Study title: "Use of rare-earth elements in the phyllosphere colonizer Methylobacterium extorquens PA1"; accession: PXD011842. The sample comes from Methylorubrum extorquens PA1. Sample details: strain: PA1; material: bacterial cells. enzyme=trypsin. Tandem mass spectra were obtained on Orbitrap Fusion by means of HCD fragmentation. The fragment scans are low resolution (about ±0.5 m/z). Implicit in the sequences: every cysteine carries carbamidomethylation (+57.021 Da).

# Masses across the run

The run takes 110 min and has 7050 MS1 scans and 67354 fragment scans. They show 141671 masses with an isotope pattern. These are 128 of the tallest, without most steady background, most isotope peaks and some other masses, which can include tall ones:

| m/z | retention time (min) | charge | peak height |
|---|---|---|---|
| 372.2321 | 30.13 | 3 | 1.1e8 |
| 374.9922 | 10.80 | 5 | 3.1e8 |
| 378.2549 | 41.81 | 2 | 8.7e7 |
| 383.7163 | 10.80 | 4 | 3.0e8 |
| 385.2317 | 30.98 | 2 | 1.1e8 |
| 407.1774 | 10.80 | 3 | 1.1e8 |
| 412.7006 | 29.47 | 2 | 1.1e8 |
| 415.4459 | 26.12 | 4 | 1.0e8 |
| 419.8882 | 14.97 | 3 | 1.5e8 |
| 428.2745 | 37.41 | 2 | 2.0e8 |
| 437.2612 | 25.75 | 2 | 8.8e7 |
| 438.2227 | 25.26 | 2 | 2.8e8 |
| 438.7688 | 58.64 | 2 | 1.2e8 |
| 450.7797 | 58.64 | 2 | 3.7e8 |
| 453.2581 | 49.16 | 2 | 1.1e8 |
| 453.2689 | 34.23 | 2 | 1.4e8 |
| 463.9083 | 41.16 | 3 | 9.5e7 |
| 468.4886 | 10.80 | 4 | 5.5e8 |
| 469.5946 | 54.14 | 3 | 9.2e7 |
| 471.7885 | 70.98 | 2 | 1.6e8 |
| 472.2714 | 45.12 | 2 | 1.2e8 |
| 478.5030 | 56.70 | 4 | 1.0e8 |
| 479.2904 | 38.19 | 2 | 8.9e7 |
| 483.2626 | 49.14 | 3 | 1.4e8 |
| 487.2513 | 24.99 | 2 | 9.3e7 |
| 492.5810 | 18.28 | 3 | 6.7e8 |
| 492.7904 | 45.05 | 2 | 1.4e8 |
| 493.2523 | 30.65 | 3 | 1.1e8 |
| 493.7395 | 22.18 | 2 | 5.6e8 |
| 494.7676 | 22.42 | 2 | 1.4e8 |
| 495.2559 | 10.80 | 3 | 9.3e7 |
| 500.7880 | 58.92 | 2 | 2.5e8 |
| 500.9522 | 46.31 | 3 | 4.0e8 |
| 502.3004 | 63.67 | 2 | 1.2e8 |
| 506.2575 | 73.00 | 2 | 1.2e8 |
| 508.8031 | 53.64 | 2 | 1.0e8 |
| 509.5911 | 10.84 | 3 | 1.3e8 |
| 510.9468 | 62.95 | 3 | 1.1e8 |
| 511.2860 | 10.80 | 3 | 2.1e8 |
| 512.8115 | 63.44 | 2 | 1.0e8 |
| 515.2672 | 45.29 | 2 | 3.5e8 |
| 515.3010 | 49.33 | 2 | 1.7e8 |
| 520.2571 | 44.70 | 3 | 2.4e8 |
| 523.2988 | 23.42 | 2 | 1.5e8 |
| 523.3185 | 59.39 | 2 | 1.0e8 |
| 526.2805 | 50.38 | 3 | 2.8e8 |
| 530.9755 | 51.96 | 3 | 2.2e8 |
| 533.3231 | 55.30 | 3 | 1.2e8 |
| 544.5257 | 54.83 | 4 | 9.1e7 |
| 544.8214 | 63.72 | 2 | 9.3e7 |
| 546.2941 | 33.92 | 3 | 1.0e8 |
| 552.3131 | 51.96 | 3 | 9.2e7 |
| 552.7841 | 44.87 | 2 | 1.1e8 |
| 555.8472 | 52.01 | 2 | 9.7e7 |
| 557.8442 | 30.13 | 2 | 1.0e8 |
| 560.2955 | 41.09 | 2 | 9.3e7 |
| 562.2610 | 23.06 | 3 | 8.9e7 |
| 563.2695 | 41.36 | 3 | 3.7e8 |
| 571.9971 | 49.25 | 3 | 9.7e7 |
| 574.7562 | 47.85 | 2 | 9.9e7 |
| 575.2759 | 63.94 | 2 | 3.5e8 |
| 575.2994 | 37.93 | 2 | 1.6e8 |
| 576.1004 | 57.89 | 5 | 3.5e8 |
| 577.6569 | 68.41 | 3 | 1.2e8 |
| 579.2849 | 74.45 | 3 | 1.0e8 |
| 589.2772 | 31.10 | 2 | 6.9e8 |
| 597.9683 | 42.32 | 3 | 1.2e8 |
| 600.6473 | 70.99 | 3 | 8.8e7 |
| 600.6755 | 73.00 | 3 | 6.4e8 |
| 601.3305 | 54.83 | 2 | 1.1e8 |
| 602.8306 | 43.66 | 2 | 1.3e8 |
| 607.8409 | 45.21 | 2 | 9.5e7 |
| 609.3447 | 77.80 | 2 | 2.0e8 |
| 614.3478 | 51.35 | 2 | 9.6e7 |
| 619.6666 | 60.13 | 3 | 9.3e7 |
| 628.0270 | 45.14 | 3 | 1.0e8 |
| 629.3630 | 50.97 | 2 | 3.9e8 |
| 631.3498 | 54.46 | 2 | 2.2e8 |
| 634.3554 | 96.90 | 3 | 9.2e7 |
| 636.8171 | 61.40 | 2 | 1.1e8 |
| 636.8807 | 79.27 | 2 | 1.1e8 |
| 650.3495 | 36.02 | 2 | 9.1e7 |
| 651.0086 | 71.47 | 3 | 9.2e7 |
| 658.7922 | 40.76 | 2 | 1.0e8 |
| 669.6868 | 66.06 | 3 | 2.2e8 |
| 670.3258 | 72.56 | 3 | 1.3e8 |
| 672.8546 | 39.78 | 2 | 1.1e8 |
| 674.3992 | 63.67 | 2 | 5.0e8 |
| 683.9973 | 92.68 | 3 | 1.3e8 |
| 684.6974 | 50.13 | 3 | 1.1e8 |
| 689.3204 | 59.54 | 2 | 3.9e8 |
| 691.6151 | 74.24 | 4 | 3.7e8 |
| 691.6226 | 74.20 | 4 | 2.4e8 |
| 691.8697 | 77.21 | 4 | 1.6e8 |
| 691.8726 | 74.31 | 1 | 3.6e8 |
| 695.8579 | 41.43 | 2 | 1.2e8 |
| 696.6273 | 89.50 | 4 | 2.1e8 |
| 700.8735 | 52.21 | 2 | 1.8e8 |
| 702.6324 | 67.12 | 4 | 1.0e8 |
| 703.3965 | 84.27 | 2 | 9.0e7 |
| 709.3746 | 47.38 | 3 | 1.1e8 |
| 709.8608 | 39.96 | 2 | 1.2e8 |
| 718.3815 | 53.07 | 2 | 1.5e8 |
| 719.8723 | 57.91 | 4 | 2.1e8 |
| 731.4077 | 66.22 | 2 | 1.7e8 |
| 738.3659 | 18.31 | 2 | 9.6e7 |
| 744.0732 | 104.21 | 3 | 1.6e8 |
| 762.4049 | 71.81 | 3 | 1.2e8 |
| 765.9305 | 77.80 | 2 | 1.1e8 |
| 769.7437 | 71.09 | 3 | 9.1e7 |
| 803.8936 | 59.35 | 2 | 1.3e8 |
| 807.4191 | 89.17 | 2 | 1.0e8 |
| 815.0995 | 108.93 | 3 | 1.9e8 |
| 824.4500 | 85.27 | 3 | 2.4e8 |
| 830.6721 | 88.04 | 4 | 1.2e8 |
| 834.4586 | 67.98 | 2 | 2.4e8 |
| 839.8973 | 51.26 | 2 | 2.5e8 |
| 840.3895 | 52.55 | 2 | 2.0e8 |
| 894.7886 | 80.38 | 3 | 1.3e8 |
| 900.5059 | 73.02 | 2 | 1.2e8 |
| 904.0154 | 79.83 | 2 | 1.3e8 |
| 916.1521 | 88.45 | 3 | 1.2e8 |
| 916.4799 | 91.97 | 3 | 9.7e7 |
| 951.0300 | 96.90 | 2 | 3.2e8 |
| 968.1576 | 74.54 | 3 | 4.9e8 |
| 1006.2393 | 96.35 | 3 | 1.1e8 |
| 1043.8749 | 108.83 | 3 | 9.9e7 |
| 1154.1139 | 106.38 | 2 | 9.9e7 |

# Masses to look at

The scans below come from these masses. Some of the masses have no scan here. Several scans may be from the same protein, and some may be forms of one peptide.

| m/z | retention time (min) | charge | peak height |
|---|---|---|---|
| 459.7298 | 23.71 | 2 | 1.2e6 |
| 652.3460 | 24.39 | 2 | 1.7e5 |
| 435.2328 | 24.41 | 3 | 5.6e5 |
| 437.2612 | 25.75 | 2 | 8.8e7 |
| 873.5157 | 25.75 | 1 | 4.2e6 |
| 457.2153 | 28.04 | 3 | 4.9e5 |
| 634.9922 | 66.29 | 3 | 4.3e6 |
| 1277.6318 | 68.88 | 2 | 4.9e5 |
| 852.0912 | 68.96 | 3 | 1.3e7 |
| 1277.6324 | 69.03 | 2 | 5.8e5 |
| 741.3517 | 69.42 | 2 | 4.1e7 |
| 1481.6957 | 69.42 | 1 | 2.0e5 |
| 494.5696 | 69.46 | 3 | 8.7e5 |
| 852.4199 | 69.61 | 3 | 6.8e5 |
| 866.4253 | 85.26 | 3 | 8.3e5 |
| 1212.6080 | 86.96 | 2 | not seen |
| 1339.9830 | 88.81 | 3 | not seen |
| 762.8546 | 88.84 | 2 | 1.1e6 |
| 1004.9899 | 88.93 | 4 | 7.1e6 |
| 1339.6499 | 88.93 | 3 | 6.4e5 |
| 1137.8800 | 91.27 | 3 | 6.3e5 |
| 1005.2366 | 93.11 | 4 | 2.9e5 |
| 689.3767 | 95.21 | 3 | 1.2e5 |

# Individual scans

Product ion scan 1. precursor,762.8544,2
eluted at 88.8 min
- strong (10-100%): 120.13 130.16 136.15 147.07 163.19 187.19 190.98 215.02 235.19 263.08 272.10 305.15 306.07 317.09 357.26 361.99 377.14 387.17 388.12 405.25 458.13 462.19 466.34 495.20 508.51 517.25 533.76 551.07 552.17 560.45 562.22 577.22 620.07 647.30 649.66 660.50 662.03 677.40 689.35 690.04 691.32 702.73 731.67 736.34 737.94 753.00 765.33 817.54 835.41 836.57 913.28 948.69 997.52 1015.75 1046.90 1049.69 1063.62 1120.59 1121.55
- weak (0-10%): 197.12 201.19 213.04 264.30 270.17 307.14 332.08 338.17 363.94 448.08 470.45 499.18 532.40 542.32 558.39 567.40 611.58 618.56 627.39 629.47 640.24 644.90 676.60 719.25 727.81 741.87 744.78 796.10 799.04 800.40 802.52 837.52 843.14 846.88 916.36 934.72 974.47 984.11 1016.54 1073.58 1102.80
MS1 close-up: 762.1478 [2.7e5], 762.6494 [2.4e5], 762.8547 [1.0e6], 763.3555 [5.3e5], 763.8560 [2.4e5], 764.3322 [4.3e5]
Matched peaks:
  147.07 y1 +K
  317.09 y3 +GI
  517.25 y5 +EA
  677.40 y6 +C
  835.41 y8 +AS
  1063.62 y10 +DL
  532.40 y10++
  1120.59 y11 +G
  190.98 b1 +(+43.01)-F
  306.07 b2 +D
  405.25 b3 +V
  462.19 b4 +G
  577.22 b5 +D
  499.18 y5-H2O
  387.17 b3-H2O
  163.19 a1
  377.14 a3
  120.13 imm. F
  836.57 y8 iso1
  1121.55 y11 iso1
ID: (+43.01)-FDVGDLASCEAGIK 0.90
Protein: Acetoacetyl-CoA reductase (phbB, A0A1S1P0X8, Methylorubrum extorquens)

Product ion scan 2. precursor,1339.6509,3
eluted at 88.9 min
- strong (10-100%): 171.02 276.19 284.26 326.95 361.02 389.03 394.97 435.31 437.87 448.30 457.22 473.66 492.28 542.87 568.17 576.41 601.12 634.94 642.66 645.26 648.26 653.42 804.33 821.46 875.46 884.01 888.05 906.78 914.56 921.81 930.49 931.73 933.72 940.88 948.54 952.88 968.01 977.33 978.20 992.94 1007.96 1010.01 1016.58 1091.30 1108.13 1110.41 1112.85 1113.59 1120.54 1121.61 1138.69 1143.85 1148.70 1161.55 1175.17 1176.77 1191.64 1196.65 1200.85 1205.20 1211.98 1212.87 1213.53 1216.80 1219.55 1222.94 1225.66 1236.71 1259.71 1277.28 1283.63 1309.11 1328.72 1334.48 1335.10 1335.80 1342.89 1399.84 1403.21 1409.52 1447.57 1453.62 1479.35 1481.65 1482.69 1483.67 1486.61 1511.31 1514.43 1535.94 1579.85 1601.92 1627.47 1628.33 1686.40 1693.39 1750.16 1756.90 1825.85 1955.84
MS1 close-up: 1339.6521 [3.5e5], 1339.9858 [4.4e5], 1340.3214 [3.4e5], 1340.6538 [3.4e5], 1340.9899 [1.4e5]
Matched peaks:
  948.54 y9
  1120.54 y11 +GD
  1219.55 y12 +V
  1334.48 y13 +D
  1481.65 y14 +F
  1756.90 y16 +FK
  977.33 y18++ +PV
  1112.85 y21++ +TGI
  1212.87 y23++ +AE
  1750.16 y34++
  171.02 b2 +VA
  576.41 b6
  1399.84 b27++
  933.72 b27+++
  1627.47 b32++
  930.49 y9-H2O
  1447.57 b15-H2O
  1259.71 b25-H2O++ or y36+++
  1482.69 y14 iso1
ID: VAANYGGNDEAANAFKAETGIPVFKFDVGDLASCEAGIK 0.90
Protein: Acetoacetyl-CoA reductase (phbB, A0A1S1P0X8, Methylorubrum extorquens)

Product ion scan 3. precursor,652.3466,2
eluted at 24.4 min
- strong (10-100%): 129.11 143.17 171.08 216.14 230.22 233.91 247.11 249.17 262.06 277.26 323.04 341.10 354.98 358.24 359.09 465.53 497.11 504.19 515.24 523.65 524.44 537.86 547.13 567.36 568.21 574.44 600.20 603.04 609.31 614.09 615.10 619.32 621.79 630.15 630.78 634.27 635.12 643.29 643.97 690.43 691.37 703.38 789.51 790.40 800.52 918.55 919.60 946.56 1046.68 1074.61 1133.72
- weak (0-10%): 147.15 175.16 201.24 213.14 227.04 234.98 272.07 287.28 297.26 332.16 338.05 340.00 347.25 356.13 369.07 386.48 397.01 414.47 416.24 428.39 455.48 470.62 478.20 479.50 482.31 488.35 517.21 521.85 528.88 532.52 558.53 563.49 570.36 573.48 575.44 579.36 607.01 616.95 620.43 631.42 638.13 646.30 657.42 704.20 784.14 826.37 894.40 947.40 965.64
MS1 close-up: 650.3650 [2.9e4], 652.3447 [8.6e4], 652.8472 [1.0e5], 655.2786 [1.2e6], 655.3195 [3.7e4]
Matched peaks:
  175.16 y1 +R
  262.06 y2 +S
  504.19 y4 +LE
  619.32 y5 +D
  690.43 y6 +A
  789.51 y7 +V
  918.55 y8 +E
  1046.68 y9 +K
  1133.72 y10 +S
  567.36 y10++
  603.04 y11++ +A
  171.08 b2 +VA
  515.24 b5 +SKE
  800.52 b8 +VAD
  369.07 b4-NH3
  143.17 a2
  230.22 a3
  358.24 a4
  657.42 a7
  643.29 precursor-H2O++
  620.43 y5 iso1
  691.37 y6 iso1
  790.40 y7 iso1
  919.60 y8 iso1
ID: VASKEVADLESR 0.99
Protein: Uncharacterized protein (BK022_10095, A0A1S1P7Y0, Methylorubrum extorquens)

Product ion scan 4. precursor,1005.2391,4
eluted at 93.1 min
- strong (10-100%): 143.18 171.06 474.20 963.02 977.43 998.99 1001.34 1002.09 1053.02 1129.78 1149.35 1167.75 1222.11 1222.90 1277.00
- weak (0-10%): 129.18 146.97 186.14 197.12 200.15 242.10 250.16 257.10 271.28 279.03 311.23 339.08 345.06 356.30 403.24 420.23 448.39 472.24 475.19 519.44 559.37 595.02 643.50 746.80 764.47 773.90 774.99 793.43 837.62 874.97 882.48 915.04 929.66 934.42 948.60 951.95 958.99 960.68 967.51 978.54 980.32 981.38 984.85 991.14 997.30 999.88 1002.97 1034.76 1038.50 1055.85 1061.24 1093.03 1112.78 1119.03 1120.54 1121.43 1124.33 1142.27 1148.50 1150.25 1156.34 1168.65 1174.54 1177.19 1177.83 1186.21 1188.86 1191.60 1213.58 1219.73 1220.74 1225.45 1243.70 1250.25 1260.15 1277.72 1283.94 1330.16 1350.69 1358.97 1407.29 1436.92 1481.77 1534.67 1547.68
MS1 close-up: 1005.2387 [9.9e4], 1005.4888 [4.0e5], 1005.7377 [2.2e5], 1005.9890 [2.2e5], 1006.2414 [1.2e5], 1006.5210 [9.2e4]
Matched peaks:
  146.97 y1 +K
  764.47 y7
  1120.54 y11
  1219.73 y12 +V
  1481.77 y14 +FD
  977.43 y18++
  1112.78 y21++ +TGI
  1177.19 y22++ +E
  1277.00 y24++ +KA
  171.06 b2 +VA
  356.30 b4 +AN
  1167.75 b34+++
  129.18 y1-H2O
  143.18 a2
  1053.02 y20-H2O++ or y30+++
  1142.27 y33-H2O+++ or y33-NH3+++
  1121.43 y11 iso1
ID: VAANYGGNDEAANAFKAETGIPVFKFDVGDLASCEAGIK selected as M+1 0.75
Protein: Acetoacetyl-CoA reductase (phbB, A0A1S1P0X8, Methylorubrum extorquens), if the peptide is right

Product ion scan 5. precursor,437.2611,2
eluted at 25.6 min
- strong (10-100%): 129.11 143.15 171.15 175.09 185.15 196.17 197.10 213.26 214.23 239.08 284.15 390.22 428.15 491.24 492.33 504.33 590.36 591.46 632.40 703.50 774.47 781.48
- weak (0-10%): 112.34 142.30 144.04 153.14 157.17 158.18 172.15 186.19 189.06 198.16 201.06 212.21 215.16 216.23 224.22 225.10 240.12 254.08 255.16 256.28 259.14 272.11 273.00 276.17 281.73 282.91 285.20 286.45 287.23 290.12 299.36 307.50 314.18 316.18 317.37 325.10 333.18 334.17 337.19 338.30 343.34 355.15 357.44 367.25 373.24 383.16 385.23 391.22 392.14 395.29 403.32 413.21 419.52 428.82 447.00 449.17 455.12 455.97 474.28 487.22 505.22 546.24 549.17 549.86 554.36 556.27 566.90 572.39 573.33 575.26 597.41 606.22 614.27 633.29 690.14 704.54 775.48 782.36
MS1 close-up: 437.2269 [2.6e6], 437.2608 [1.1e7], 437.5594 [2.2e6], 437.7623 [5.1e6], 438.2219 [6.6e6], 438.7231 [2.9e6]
Matched peaks:
  175.09 y1 +R
  333.18 y3 +GT
  390.22 y4 +G
  491.24 y5 +T
  590.36 y6 +V
  703.50 y7 +L
  774.47 y8 +A
  171.15 b2 +VA
  284.15 b3 +L
  157.17 y1-H2O
  259.14 y2-NH3
  474.28 y5-NH3
  572.39 y6-H2O
  343.34 y7-H2O++
  143.15 a2
  428.15 precursor-H2O++
  492.33 y5 iso1
  591.46 y6 iso1
  704.54 y7 iso1
  775.48 y8 iso1
ID: VALVTGGTR 0.99
Protein: Acetoacetyl-CoA reductase (phbB, A0A1S1P0X8, Methylorubrum extorquens)

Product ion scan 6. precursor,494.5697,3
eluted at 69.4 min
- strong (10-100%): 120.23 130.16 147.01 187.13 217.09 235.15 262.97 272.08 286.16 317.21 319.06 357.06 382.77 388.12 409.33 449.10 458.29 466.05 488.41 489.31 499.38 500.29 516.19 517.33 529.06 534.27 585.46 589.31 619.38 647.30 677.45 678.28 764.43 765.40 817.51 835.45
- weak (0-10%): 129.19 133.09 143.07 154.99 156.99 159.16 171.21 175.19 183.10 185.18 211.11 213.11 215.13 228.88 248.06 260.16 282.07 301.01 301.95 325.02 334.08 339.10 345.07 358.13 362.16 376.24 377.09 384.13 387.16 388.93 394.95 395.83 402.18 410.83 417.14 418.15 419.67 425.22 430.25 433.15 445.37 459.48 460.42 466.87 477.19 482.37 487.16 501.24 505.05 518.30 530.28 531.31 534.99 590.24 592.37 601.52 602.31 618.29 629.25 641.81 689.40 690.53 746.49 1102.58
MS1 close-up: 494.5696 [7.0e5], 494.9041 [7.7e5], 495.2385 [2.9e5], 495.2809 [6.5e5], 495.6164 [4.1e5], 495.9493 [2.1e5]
Compared with scan 1, the neutral mass is about 43.01 Da lighter. The peaks in common include that scan's y1, y3, y5, y6 and y8. Shifted by that mass: scan 1's b2 to 262.97, b3 to 362.16, b5 to 534.27.
Matched peaks:
  147.01 y1 +K
  260.16 y2 +I
  317.21 y3 +G
  388.12 y4 +A
  517.33 y5 +E
  677.45 y6 +C
  764.43 y7 +S
  382.77 y7++
  835.45 y8 +A
  262.97 b2 +FD
  362.16 b3 +V
  534.27 b5 +GD
  647.30 b6 +L
  129.19 y1-H2O
  499.38 y5-H2O
  500.29 y5-NH3
  516.19 b5-H2O
  235.15 a2
  120.23 imm. F
  388.93 y4 iso1
  518.30 y5 iso1
  678.28 y6 iso1
  765.40 y7 iso1
ID: FDVGDLASCEAGIK 0.99
Protein: Acetoacetyl-CoA reductase (phbB, A0A1S1P0X8, Methylorubrum extorquens)

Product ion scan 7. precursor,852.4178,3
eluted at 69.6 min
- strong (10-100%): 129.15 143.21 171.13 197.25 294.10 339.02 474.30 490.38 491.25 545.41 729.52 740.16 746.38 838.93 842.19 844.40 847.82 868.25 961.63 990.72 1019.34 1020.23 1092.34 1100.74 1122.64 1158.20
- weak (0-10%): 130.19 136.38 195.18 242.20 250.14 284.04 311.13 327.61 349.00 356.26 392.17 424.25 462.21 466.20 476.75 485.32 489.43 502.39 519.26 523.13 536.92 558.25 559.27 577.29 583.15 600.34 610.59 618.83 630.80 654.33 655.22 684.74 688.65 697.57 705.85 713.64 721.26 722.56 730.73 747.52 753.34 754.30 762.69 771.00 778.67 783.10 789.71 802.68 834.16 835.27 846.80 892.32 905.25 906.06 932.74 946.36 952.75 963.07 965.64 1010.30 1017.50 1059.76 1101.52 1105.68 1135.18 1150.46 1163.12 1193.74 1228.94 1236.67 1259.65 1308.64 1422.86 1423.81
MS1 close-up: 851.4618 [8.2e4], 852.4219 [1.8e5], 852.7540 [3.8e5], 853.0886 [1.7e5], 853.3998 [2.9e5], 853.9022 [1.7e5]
Matched peaks:
  294.10 y2 +FK
  197.25 y3++ +V
  490.38 y4 +P
  961.63 y9
  545.41 y10++ +K
  1236.67 y11 +F
  654.33 y12++ +A
  1422.86 y13 +N(+0.98)
  783.10 y15++ +AA
  847.82 y16++ +E
  905.25 y17++ +D
  990.72 y19++ +GN
  1019.34 y20++ +G
  1100.74 y21++ +Y
  171.13 b2 +VA
  242.20 b3 +A
  356.26 b4 +N
  519.26 b5 +Y
  129.15 y1-H2O
  844.40 b9-H2O
  1122.64 b23-H2O++
  143.21 a2
  558.25 b6-H2O or b12-H2O++
  1423.81 y13 iso1
ID: VAANYGGNDEAAN(+0.98)AFKAETGIPVFK 0.90
Protein: Acetoacetyl-CoA reductase (phbB, A0A1S1P0X8, Methylorubrum extorquens)

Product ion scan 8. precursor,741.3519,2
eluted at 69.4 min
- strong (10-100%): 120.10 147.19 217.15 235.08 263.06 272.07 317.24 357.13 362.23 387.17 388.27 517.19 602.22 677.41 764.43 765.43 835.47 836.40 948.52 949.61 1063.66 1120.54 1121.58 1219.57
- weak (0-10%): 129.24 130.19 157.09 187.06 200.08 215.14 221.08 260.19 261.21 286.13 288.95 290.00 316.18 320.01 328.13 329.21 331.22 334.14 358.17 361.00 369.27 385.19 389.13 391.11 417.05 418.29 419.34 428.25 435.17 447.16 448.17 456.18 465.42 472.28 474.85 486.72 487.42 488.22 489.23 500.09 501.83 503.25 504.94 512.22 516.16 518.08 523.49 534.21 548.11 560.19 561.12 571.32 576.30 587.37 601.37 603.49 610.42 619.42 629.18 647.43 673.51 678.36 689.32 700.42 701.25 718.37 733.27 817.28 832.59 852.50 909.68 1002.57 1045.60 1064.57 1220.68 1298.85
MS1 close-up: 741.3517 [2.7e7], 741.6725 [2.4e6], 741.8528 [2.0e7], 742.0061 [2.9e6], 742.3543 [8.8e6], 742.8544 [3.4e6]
Same neutral mass as scan 6, at another charge and at about the same time. The peaks in common include scan 6's b6, y1, y2, y3, y4, y6, y7 and y8.
Matched peaks:
  147.19 y1 +K
  260.19 y2 +I
  317.24 y3 +G
  388.27 y4 +A
  677.41 y6 +CE
  764.43 y7 +S
  835.47 y8 +A
  948.52 y9 +L
  1063.66 y10 +D
  1120.54 y11 +G
  1219.57 y12 +V
  263.06 b2 +FD
  362.23 b3 +V
  534.21 b5 +GD
  647.43 b6 +L
  718.37 b7 +A
  130.19 y1-NH3
  1045.60 y10-H2O
  516.16 b5-H2O
  700.42 b7-H2O
  235.08 a2
  334.14 a3
  619.42 a6
  517.19 y5 or b5-NH3
  389.13 y4 iso1
  678.36 y6 iso1
  701.25 b7-H2O iso1
  765.43 y7 iso1
  836.40 y8 iso1
  949.61 y9 iso1
  1064.57 y10 iso1
  1121.58 y11 iso1
  1220.68 y12 iso1
ID: FDVGDLASCEAGIK 0.99
Protein: Acetoacetyl-CoA reductase (phbB, A0A1S1P0X8, Methylorubrum extorquens)

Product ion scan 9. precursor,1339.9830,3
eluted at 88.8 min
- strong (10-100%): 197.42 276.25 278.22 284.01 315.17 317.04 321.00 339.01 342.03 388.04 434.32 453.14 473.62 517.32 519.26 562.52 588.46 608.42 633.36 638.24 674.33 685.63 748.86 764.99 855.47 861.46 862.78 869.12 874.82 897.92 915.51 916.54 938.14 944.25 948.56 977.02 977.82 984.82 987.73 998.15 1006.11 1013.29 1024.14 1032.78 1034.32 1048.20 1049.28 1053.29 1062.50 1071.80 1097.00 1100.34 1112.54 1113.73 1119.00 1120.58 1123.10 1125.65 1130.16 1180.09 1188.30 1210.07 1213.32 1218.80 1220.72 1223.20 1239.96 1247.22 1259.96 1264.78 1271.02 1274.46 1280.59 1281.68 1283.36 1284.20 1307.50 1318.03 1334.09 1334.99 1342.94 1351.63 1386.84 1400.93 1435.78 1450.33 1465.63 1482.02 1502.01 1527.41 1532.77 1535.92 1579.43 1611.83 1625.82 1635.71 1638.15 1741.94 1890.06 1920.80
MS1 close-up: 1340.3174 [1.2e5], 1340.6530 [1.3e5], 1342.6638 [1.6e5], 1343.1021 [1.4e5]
Matched peaks:
  388.04 y4
  517.32 y5 +E
  948.56 y9
  1120.58 y11 +GD
  1482.02 y14 +FDV
  1112.54 y21++
  1635.71 y31++
  1283.36 y37+++
  519.26 b5
  633.36 b7 +GG
  1062.50 b11
  1465.63 b15
  1024.14 b21-H2O++ or b30+++
ID: VAANYGGNDEAANAFKAETGIPVFKFDVGDLASCEAGIK selected as M+1 0.85
Protein: Acetoacetyl-CoA reductase (phbB, A0A1S1P0X8, Methylorubrum extorquens)

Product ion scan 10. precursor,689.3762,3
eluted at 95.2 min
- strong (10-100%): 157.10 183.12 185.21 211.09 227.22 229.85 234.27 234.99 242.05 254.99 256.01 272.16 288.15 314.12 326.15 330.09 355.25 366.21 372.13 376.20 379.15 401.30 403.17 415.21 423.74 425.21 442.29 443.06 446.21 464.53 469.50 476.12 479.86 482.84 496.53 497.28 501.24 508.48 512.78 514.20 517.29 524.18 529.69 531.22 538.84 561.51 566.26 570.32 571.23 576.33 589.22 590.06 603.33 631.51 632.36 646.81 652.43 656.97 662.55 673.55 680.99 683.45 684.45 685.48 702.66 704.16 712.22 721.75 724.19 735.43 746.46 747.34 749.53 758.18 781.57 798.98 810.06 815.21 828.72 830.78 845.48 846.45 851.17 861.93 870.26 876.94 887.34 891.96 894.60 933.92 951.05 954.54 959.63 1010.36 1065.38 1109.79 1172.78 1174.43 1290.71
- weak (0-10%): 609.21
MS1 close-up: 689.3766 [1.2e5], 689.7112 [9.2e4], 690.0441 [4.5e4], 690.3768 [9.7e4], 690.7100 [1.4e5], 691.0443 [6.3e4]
Matched peaks:
  446.21 y4
  517.29 y5 +A
  746.46 y7 +NN(+0.98)
  845.48 y8 +V
  1172.78 y11 +DVL
  876.94 y17++
  185.21 b2 +AI
  314.12 b3 +E
  514.20 b5 +AE
  684.45 b7 +LG
  781.57 b8 +P
  894.60 b9 +I
  157.10 a2 or y1-H2O
  747.34 y7 iso1
  846.45 y8 iso1
ID: AIEAELGPIDVLVNN(+0.98)AGITR 0.50 or AIEAELGPIDVLVN(+0.98)NAGITR 0.50
Positional isomers that this scan does not fully resolve.
Protein: Acetoacetyl-CoA reductase (phbB, A0A1S1P0X8, Methylorubrum extorquens)

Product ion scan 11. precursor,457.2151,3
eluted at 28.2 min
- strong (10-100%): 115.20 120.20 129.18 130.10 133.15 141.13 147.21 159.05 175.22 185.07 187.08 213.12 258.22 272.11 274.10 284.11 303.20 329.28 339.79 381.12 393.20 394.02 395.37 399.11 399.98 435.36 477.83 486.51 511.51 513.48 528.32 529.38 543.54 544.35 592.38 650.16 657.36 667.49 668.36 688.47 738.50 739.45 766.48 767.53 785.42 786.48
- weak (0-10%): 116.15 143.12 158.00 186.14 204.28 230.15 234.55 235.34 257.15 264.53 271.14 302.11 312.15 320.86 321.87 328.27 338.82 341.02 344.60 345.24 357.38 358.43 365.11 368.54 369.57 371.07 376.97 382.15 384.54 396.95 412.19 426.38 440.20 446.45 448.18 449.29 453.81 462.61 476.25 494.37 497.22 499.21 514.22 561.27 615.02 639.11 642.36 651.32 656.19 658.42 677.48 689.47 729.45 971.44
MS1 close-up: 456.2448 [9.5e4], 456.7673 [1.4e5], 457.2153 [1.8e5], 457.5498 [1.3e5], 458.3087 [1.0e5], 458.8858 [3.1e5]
Matched peaks:
  147.21 y1 +K
  303.20 y2 +R
  528.32 y4 +PQ
  688.47 y5 +C
  344.60 y5++
  785.42 y6 +P
  393.20 y6++
  971.44 y7 +W
  486.51 y7++
  592.38 y9++ +PD
  395.37 y9+++
  650.16 y10++ +D
  187.08 b2 +AD
  284.11 b3 +P
  399.11 b4 +D
  130.10 y1-NH3
  381.12 b4-H2O
  529.38 y4 iso1
  689.47 y5 iso1
  786.48 y6 iso1
ID: ADPDWPCPQRK 0.99
Protein: Uncharacterized protein (BK022_10095, A0A1S1P7Y0, Methylorubrum extorquens)

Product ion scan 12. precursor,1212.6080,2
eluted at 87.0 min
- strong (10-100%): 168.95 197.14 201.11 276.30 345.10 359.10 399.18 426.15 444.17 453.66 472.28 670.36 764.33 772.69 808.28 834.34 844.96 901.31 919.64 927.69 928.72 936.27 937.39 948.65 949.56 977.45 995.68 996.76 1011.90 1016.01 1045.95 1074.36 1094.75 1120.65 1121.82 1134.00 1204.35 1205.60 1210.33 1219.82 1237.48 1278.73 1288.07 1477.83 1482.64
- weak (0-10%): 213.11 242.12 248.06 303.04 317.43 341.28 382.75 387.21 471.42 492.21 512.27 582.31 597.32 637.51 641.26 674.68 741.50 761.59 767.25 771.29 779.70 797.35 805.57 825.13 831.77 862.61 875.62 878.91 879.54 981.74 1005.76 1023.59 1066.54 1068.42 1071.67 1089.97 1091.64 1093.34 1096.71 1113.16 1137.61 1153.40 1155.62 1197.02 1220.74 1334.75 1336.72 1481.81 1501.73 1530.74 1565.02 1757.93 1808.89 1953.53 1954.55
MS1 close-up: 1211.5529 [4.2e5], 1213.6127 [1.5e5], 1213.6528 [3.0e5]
Compared with scan 8, the neutral mass is about 942.51 Da heavier. Shared peaks include that scan's y3, y7, y9, y11 and y12. Shifted by that mass: scan 8's b2 to 1205.60 (b11 here).
Matched peaks:
  317.43 y3 +GIK
  764.33 y7
  948.65 y9 +LA
  1120.65 y11 +GD
  1219.82 y12 +V
  1334.75 y13 +D
  1481.81 y14 +F
  741.50 y14++
  805.57 y15++ +K
  878.91 y16++ +F
  977.45 y18++ +PV
  201.11 b2 +AE
  359.10 b4 +TG
  472.28 b5 +I
  1205.60 b11
  242.12 y2-H2O
  341.28 b4-H2O
  797.35 b8-H2O
  444.17 a5
  1121.82 y11 iso1
  1220.74 y12 iso1
  1482.64 y14 iso1
ID: AETGIPVFKFDVGDLASCEAGIK 0.99
Protein: Acetoacetyl-CoA reductase (phbB, A0A1S1P0X8, Methylorubrum extorquens)

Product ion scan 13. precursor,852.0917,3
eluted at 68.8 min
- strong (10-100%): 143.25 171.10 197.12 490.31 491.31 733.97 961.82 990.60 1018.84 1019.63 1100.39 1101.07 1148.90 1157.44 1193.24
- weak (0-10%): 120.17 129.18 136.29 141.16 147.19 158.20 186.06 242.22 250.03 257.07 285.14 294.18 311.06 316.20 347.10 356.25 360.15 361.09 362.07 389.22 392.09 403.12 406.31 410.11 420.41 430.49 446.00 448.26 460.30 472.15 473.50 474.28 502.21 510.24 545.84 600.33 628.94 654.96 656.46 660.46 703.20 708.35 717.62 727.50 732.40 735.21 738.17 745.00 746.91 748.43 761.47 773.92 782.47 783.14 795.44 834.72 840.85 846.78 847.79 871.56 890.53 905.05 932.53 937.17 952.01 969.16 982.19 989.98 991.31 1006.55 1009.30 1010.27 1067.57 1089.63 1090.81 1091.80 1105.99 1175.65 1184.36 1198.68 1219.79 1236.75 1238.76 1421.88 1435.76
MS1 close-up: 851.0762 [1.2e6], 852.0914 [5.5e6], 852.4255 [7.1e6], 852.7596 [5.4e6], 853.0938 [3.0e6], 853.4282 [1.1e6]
Compared with scan 7, the neutral mass is about 0.98 Da lighter. The peaks in common include that scan's b3, b4, y2, y3++, y4, y11, y20++ and y21++.
Matched peaks:
  147.19 y1 +K
  294.18 y2 +F
  197.12 y3++ +V
  490.31 y4 +P
  660.46 y6 +GI
  761.47 y7 +T
  890.53 y8 +E
  1089.63 y10 +KA
  1236.75 y11 +F
  1421.88 y13 +NA
  746.91 y14++ +A
  782.47 y15++ +A
  961.82 y18++ +NDE
  989.98 y19++ +G
  1018.84 y20++ +G
  1100.39 y21++ +Y
  1157.44 y22++ +N
  171.10 b2 +VA
  242.22 b3 +A
  356.25 b4 +N
  502.21 b5-NH3
  143.25 a2
  120.17 imm. F
ID: VAANYGGNDEAANAFKAETGIPVFK 0.99
Protein: Acetoacetyl-CoA reductase (phbB, A0A1S1P0X8, Methylorubrum extorquens)

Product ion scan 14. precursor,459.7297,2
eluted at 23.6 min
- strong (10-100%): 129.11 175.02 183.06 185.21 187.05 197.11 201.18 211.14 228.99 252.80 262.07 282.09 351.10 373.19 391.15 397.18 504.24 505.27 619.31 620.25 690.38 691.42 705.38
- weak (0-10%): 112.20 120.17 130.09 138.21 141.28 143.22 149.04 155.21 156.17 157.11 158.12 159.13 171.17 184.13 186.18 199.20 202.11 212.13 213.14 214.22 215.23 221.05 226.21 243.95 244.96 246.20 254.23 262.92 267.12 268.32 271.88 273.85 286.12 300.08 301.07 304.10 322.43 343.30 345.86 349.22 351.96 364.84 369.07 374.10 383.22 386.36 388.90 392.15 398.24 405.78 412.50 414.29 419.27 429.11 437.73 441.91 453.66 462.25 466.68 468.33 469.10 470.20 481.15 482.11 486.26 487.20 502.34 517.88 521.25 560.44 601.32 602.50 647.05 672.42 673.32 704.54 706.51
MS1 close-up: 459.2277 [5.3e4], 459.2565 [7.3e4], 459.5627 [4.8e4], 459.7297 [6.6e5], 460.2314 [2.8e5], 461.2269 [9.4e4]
Compared with scan 3, this peptide measures about 385.23 Da lighter. The peaks in common include scan 3's y1, y2, y4, y5 and y6.
Matched peaks:
  175.02 y1 +R
  262.07 y2 +S
  391.15 y3 +E
  504.24 y4 +L
  252.80 y4++
  619.31 y5 +D
  690.38 y6 +A
  228.99 b2 +EV
  300.08 b3 +A
  373.19 y3-H2O
  486.26 y4-H2O
  211.14 b2-H2O
  282.09 b3-H2O
  397.18 b4-H2O
  201.18 a2
  392.15 y3 iso1
  398.24 b4-H2O iso1
  505.27 y4 iso1
  620.25 y5 iso1
  691.42 y6 iso1
ID: EVADLESR 0.99
Protein: Uncharacterized protein (BK022_10095, A0A1S1P7Y0, Methylorubrum extorquens)

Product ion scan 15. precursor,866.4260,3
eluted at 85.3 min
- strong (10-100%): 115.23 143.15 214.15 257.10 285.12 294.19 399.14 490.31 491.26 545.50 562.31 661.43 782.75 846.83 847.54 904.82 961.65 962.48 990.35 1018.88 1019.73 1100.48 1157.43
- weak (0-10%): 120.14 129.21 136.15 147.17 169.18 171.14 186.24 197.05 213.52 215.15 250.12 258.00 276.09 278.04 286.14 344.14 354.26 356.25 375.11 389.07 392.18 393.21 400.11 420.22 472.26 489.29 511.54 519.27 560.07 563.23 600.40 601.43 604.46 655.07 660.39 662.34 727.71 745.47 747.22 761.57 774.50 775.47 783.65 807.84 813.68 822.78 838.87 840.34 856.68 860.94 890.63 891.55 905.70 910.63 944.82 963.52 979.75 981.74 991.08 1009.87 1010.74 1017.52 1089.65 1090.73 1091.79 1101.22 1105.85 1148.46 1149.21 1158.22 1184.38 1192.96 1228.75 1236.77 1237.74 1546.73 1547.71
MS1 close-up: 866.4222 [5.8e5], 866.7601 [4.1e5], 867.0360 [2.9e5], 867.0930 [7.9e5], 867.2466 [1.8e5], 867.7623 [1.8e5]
Relative to scan 13, the neutral mass is about 43.00 Da heavier. Recurring here: that scan's y10, y11, y14++, y15++, y19++, y20++, y21++ and y22++. Shifted by that mass: scan 13's b2 to 214.15, b3 to 285.12, b4 to 399.14.
Matched peaks:
  147.17 y1 +K
  294.19 y2 +F
  490.31 y4 +PV
  660.39 y6 +GI
  761.57 y7 +T
  890.63 y8 +E
  1089.65 y10 +KA
  545.50 y10++
  1236.77 y11 +F
  747.22 y14++ +ANA
  782.75 y15++ +A
  846.83 y16++ +E
  904.82 y17++ +D
  990.35 y19++ +GN
  1018.88 y20++ +G
  1100.48 y21++ +Y
  1157.43 y22++ +N
  143.15 b1 +(+43.01)-V
  214.15 b2 +A
  285.12 b3 +A
  399.14 b4 +N
  562.31 b5 +Y
  129.21 y1-H2O
  115.23 a1
  186.24 a2
  257.10 a3
  961.65 y9 or y18++
  120.14 imm. F
  136.15 imm. Y
  400.11 b4 iso1
  491.26 y4 iso1
  563.23 b5 iso1
  891.55 y8 iso1
  1237.74 y11 iso1
ID: (+43.01)-VAANYGGNDEAANAFKAETGIPVFK 0.85
Protein: Acetoacetyl-CoA reductase (phbB, A0A1S1P0X8, Methylorubrum extorquens)

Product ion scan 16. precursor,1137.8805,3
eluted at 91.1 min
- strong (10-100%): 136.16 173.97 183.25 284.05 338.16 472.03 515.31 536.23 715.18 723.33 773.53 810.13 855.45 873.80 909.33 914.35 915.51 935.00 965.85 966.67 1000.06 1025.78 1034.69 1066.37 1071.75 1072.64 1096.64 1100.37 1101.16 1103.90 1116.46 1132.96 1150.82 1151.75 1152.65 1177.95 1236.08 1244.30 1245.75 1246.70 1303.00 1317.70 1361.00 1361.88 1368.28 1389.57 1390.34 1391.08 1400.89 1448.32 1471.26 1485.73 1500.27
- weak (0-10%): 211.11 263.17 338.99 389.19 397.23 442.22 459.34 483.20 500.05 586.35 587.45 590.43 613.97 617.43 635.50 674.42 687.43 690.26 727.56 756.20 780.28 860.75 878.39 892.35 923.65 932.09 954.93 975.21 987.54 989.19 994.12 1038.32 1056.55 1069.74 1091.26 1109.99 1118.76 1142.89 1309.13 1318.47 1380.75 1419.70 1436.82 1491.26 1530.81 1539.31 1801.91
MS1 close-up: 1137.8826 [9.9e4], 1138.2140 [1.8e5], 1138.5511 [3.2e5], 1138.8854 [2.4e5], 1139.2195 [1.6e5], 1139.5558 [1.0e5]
Matched peaks:
  914.35 y8
  515.31 y9++ +D
  1116.46 y10 +S
  587.45 y11++ +G
  773.53 y14++ +GEW
  873.80 y16++ +EA
  909.33 y17++ +A
  965.85 y18++ +L
  1071.75 y20++ +PD
  1100.37 y21++ +G
  1150.82 y22++ +T
  1361.00 y25++ +SFW
  1389.57 y26++ +G
  1000.06 y28+++ +GY
  635.50 b6
  1091.26 y21-H2O++
  397.23 b4-H2O
  617.43 b6-H2O
  674.42 b7-H2O
  136.16 imm. Y
ID: VTTLGYGSFWTGPDLAEAGEWGSDREAAQLAR 0.90
Protein: Uncharacterized protein (BK022_10095, A0A1S1P7Y0, Methylorubrum extorquens)

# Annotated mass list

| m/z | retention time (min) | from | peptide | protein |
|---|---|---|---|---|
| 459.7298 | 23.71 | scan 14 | EVADLESR | Uncharacterized protein (A0A1S1P7Y0) |
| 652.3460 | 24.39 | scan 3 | VASKEVADLESR | Uncharacterized protein (A0A1S1P7Y0) |
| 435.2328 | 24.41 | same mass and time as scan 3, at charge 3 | VASKEVADLESR | Uncharacterized protein (A0A1S1P7Y0) |
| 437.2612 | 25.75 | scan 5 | VALVTGGTR | phbB |
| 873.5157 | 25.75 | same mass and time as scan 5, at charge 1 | VALVTGGTR | phbB |
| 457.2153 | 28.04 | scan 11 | ADPDWPCPQRK | Uncharacterized protein (A0A1S1P7Y0) |
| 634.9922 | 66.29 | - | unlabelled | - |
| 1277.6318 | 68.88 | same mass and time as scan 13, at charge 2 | VAANYGGNDEAANAFKAETGIPVFK | phbB |
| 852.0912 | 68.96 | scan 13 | VAANYGGNDEAANAFKAETGIPVFK | phbB |
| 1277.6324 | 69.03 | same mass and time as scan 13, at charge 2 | VAANYGGNDEAANAFKAETGIPVFK | phbB |
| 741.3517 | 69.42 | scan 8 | FDVGDLASCEAGIK | phbB |
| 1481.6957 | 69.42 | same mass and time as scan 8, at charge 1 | FDVGDLASCEAGIK | phbB |
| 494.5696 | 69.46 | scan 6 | FDVGDLASCEAGIK | phbB |
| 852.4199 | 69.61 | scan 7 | VAANYGGNDEAAN(+0.98)AFKAETGIPVFK | phbB |
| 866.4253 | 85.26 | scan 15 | (+43.01)-VAANYGGNDEAANAFKAETGIPVFK | phbB |
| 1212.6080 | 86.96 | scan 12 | AETGIPVFKFDVGDLASCEAGIK | phbB |
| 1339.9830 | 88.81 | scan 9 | VAANYGGNDEAANAFKAETGIPVFKFDVGDLASCEAGIK selected as M+1 | phbB |
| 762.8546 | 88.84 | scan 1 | (+43.01)-FDVGDLASCEAGIK | phbB |
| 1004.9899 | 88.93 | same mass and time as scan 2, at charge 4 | VAANYGGNDEAANAFKAETGIPVFKFDVGDLASCEAGIK | phbB |
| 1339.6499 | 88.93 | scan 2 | VAANYGGNDEAANAFKAETGIPVFKFDVGDLASCEAGIK | phbB |
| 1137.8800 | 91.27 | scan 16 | VTTLGYGSFWTGPDLAEAGEWGSDREAAQLAR | Uncharacterized protein (A0A1S1P7Y0) |
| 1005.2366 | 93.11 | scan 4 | VAANYGGNDEAANAFKAETGIPVFKFDVGDLASCEAGIK selected as M+1 (uncertain) | phbB, if the peptide is right |
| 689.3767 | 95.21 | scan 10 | AIEAELGPIDVLVNN(+0.98)AGITR (site uncertain) | phbB |

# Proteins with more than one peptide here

- Scans 1, 2, 5, 6, 7, 8, 9, 10, 12, 13 and 15: 6 peptides of Acetoacetyl-CoA reductase (phbB, A0A1S1P0X8, Methylorubrum extorquens). These scans cover residues 6-14 and 31-89 of its 242 residues. Scan 4 may belong here too.
- Scans 3, 11, 14 and 16: 4 peptides of Uncharacterized protein (BK022_10095, A0A1S1P7Y0, Methylorubrum extorquens). These scans cover residues 28-70 and 159-170 of its 210 residues.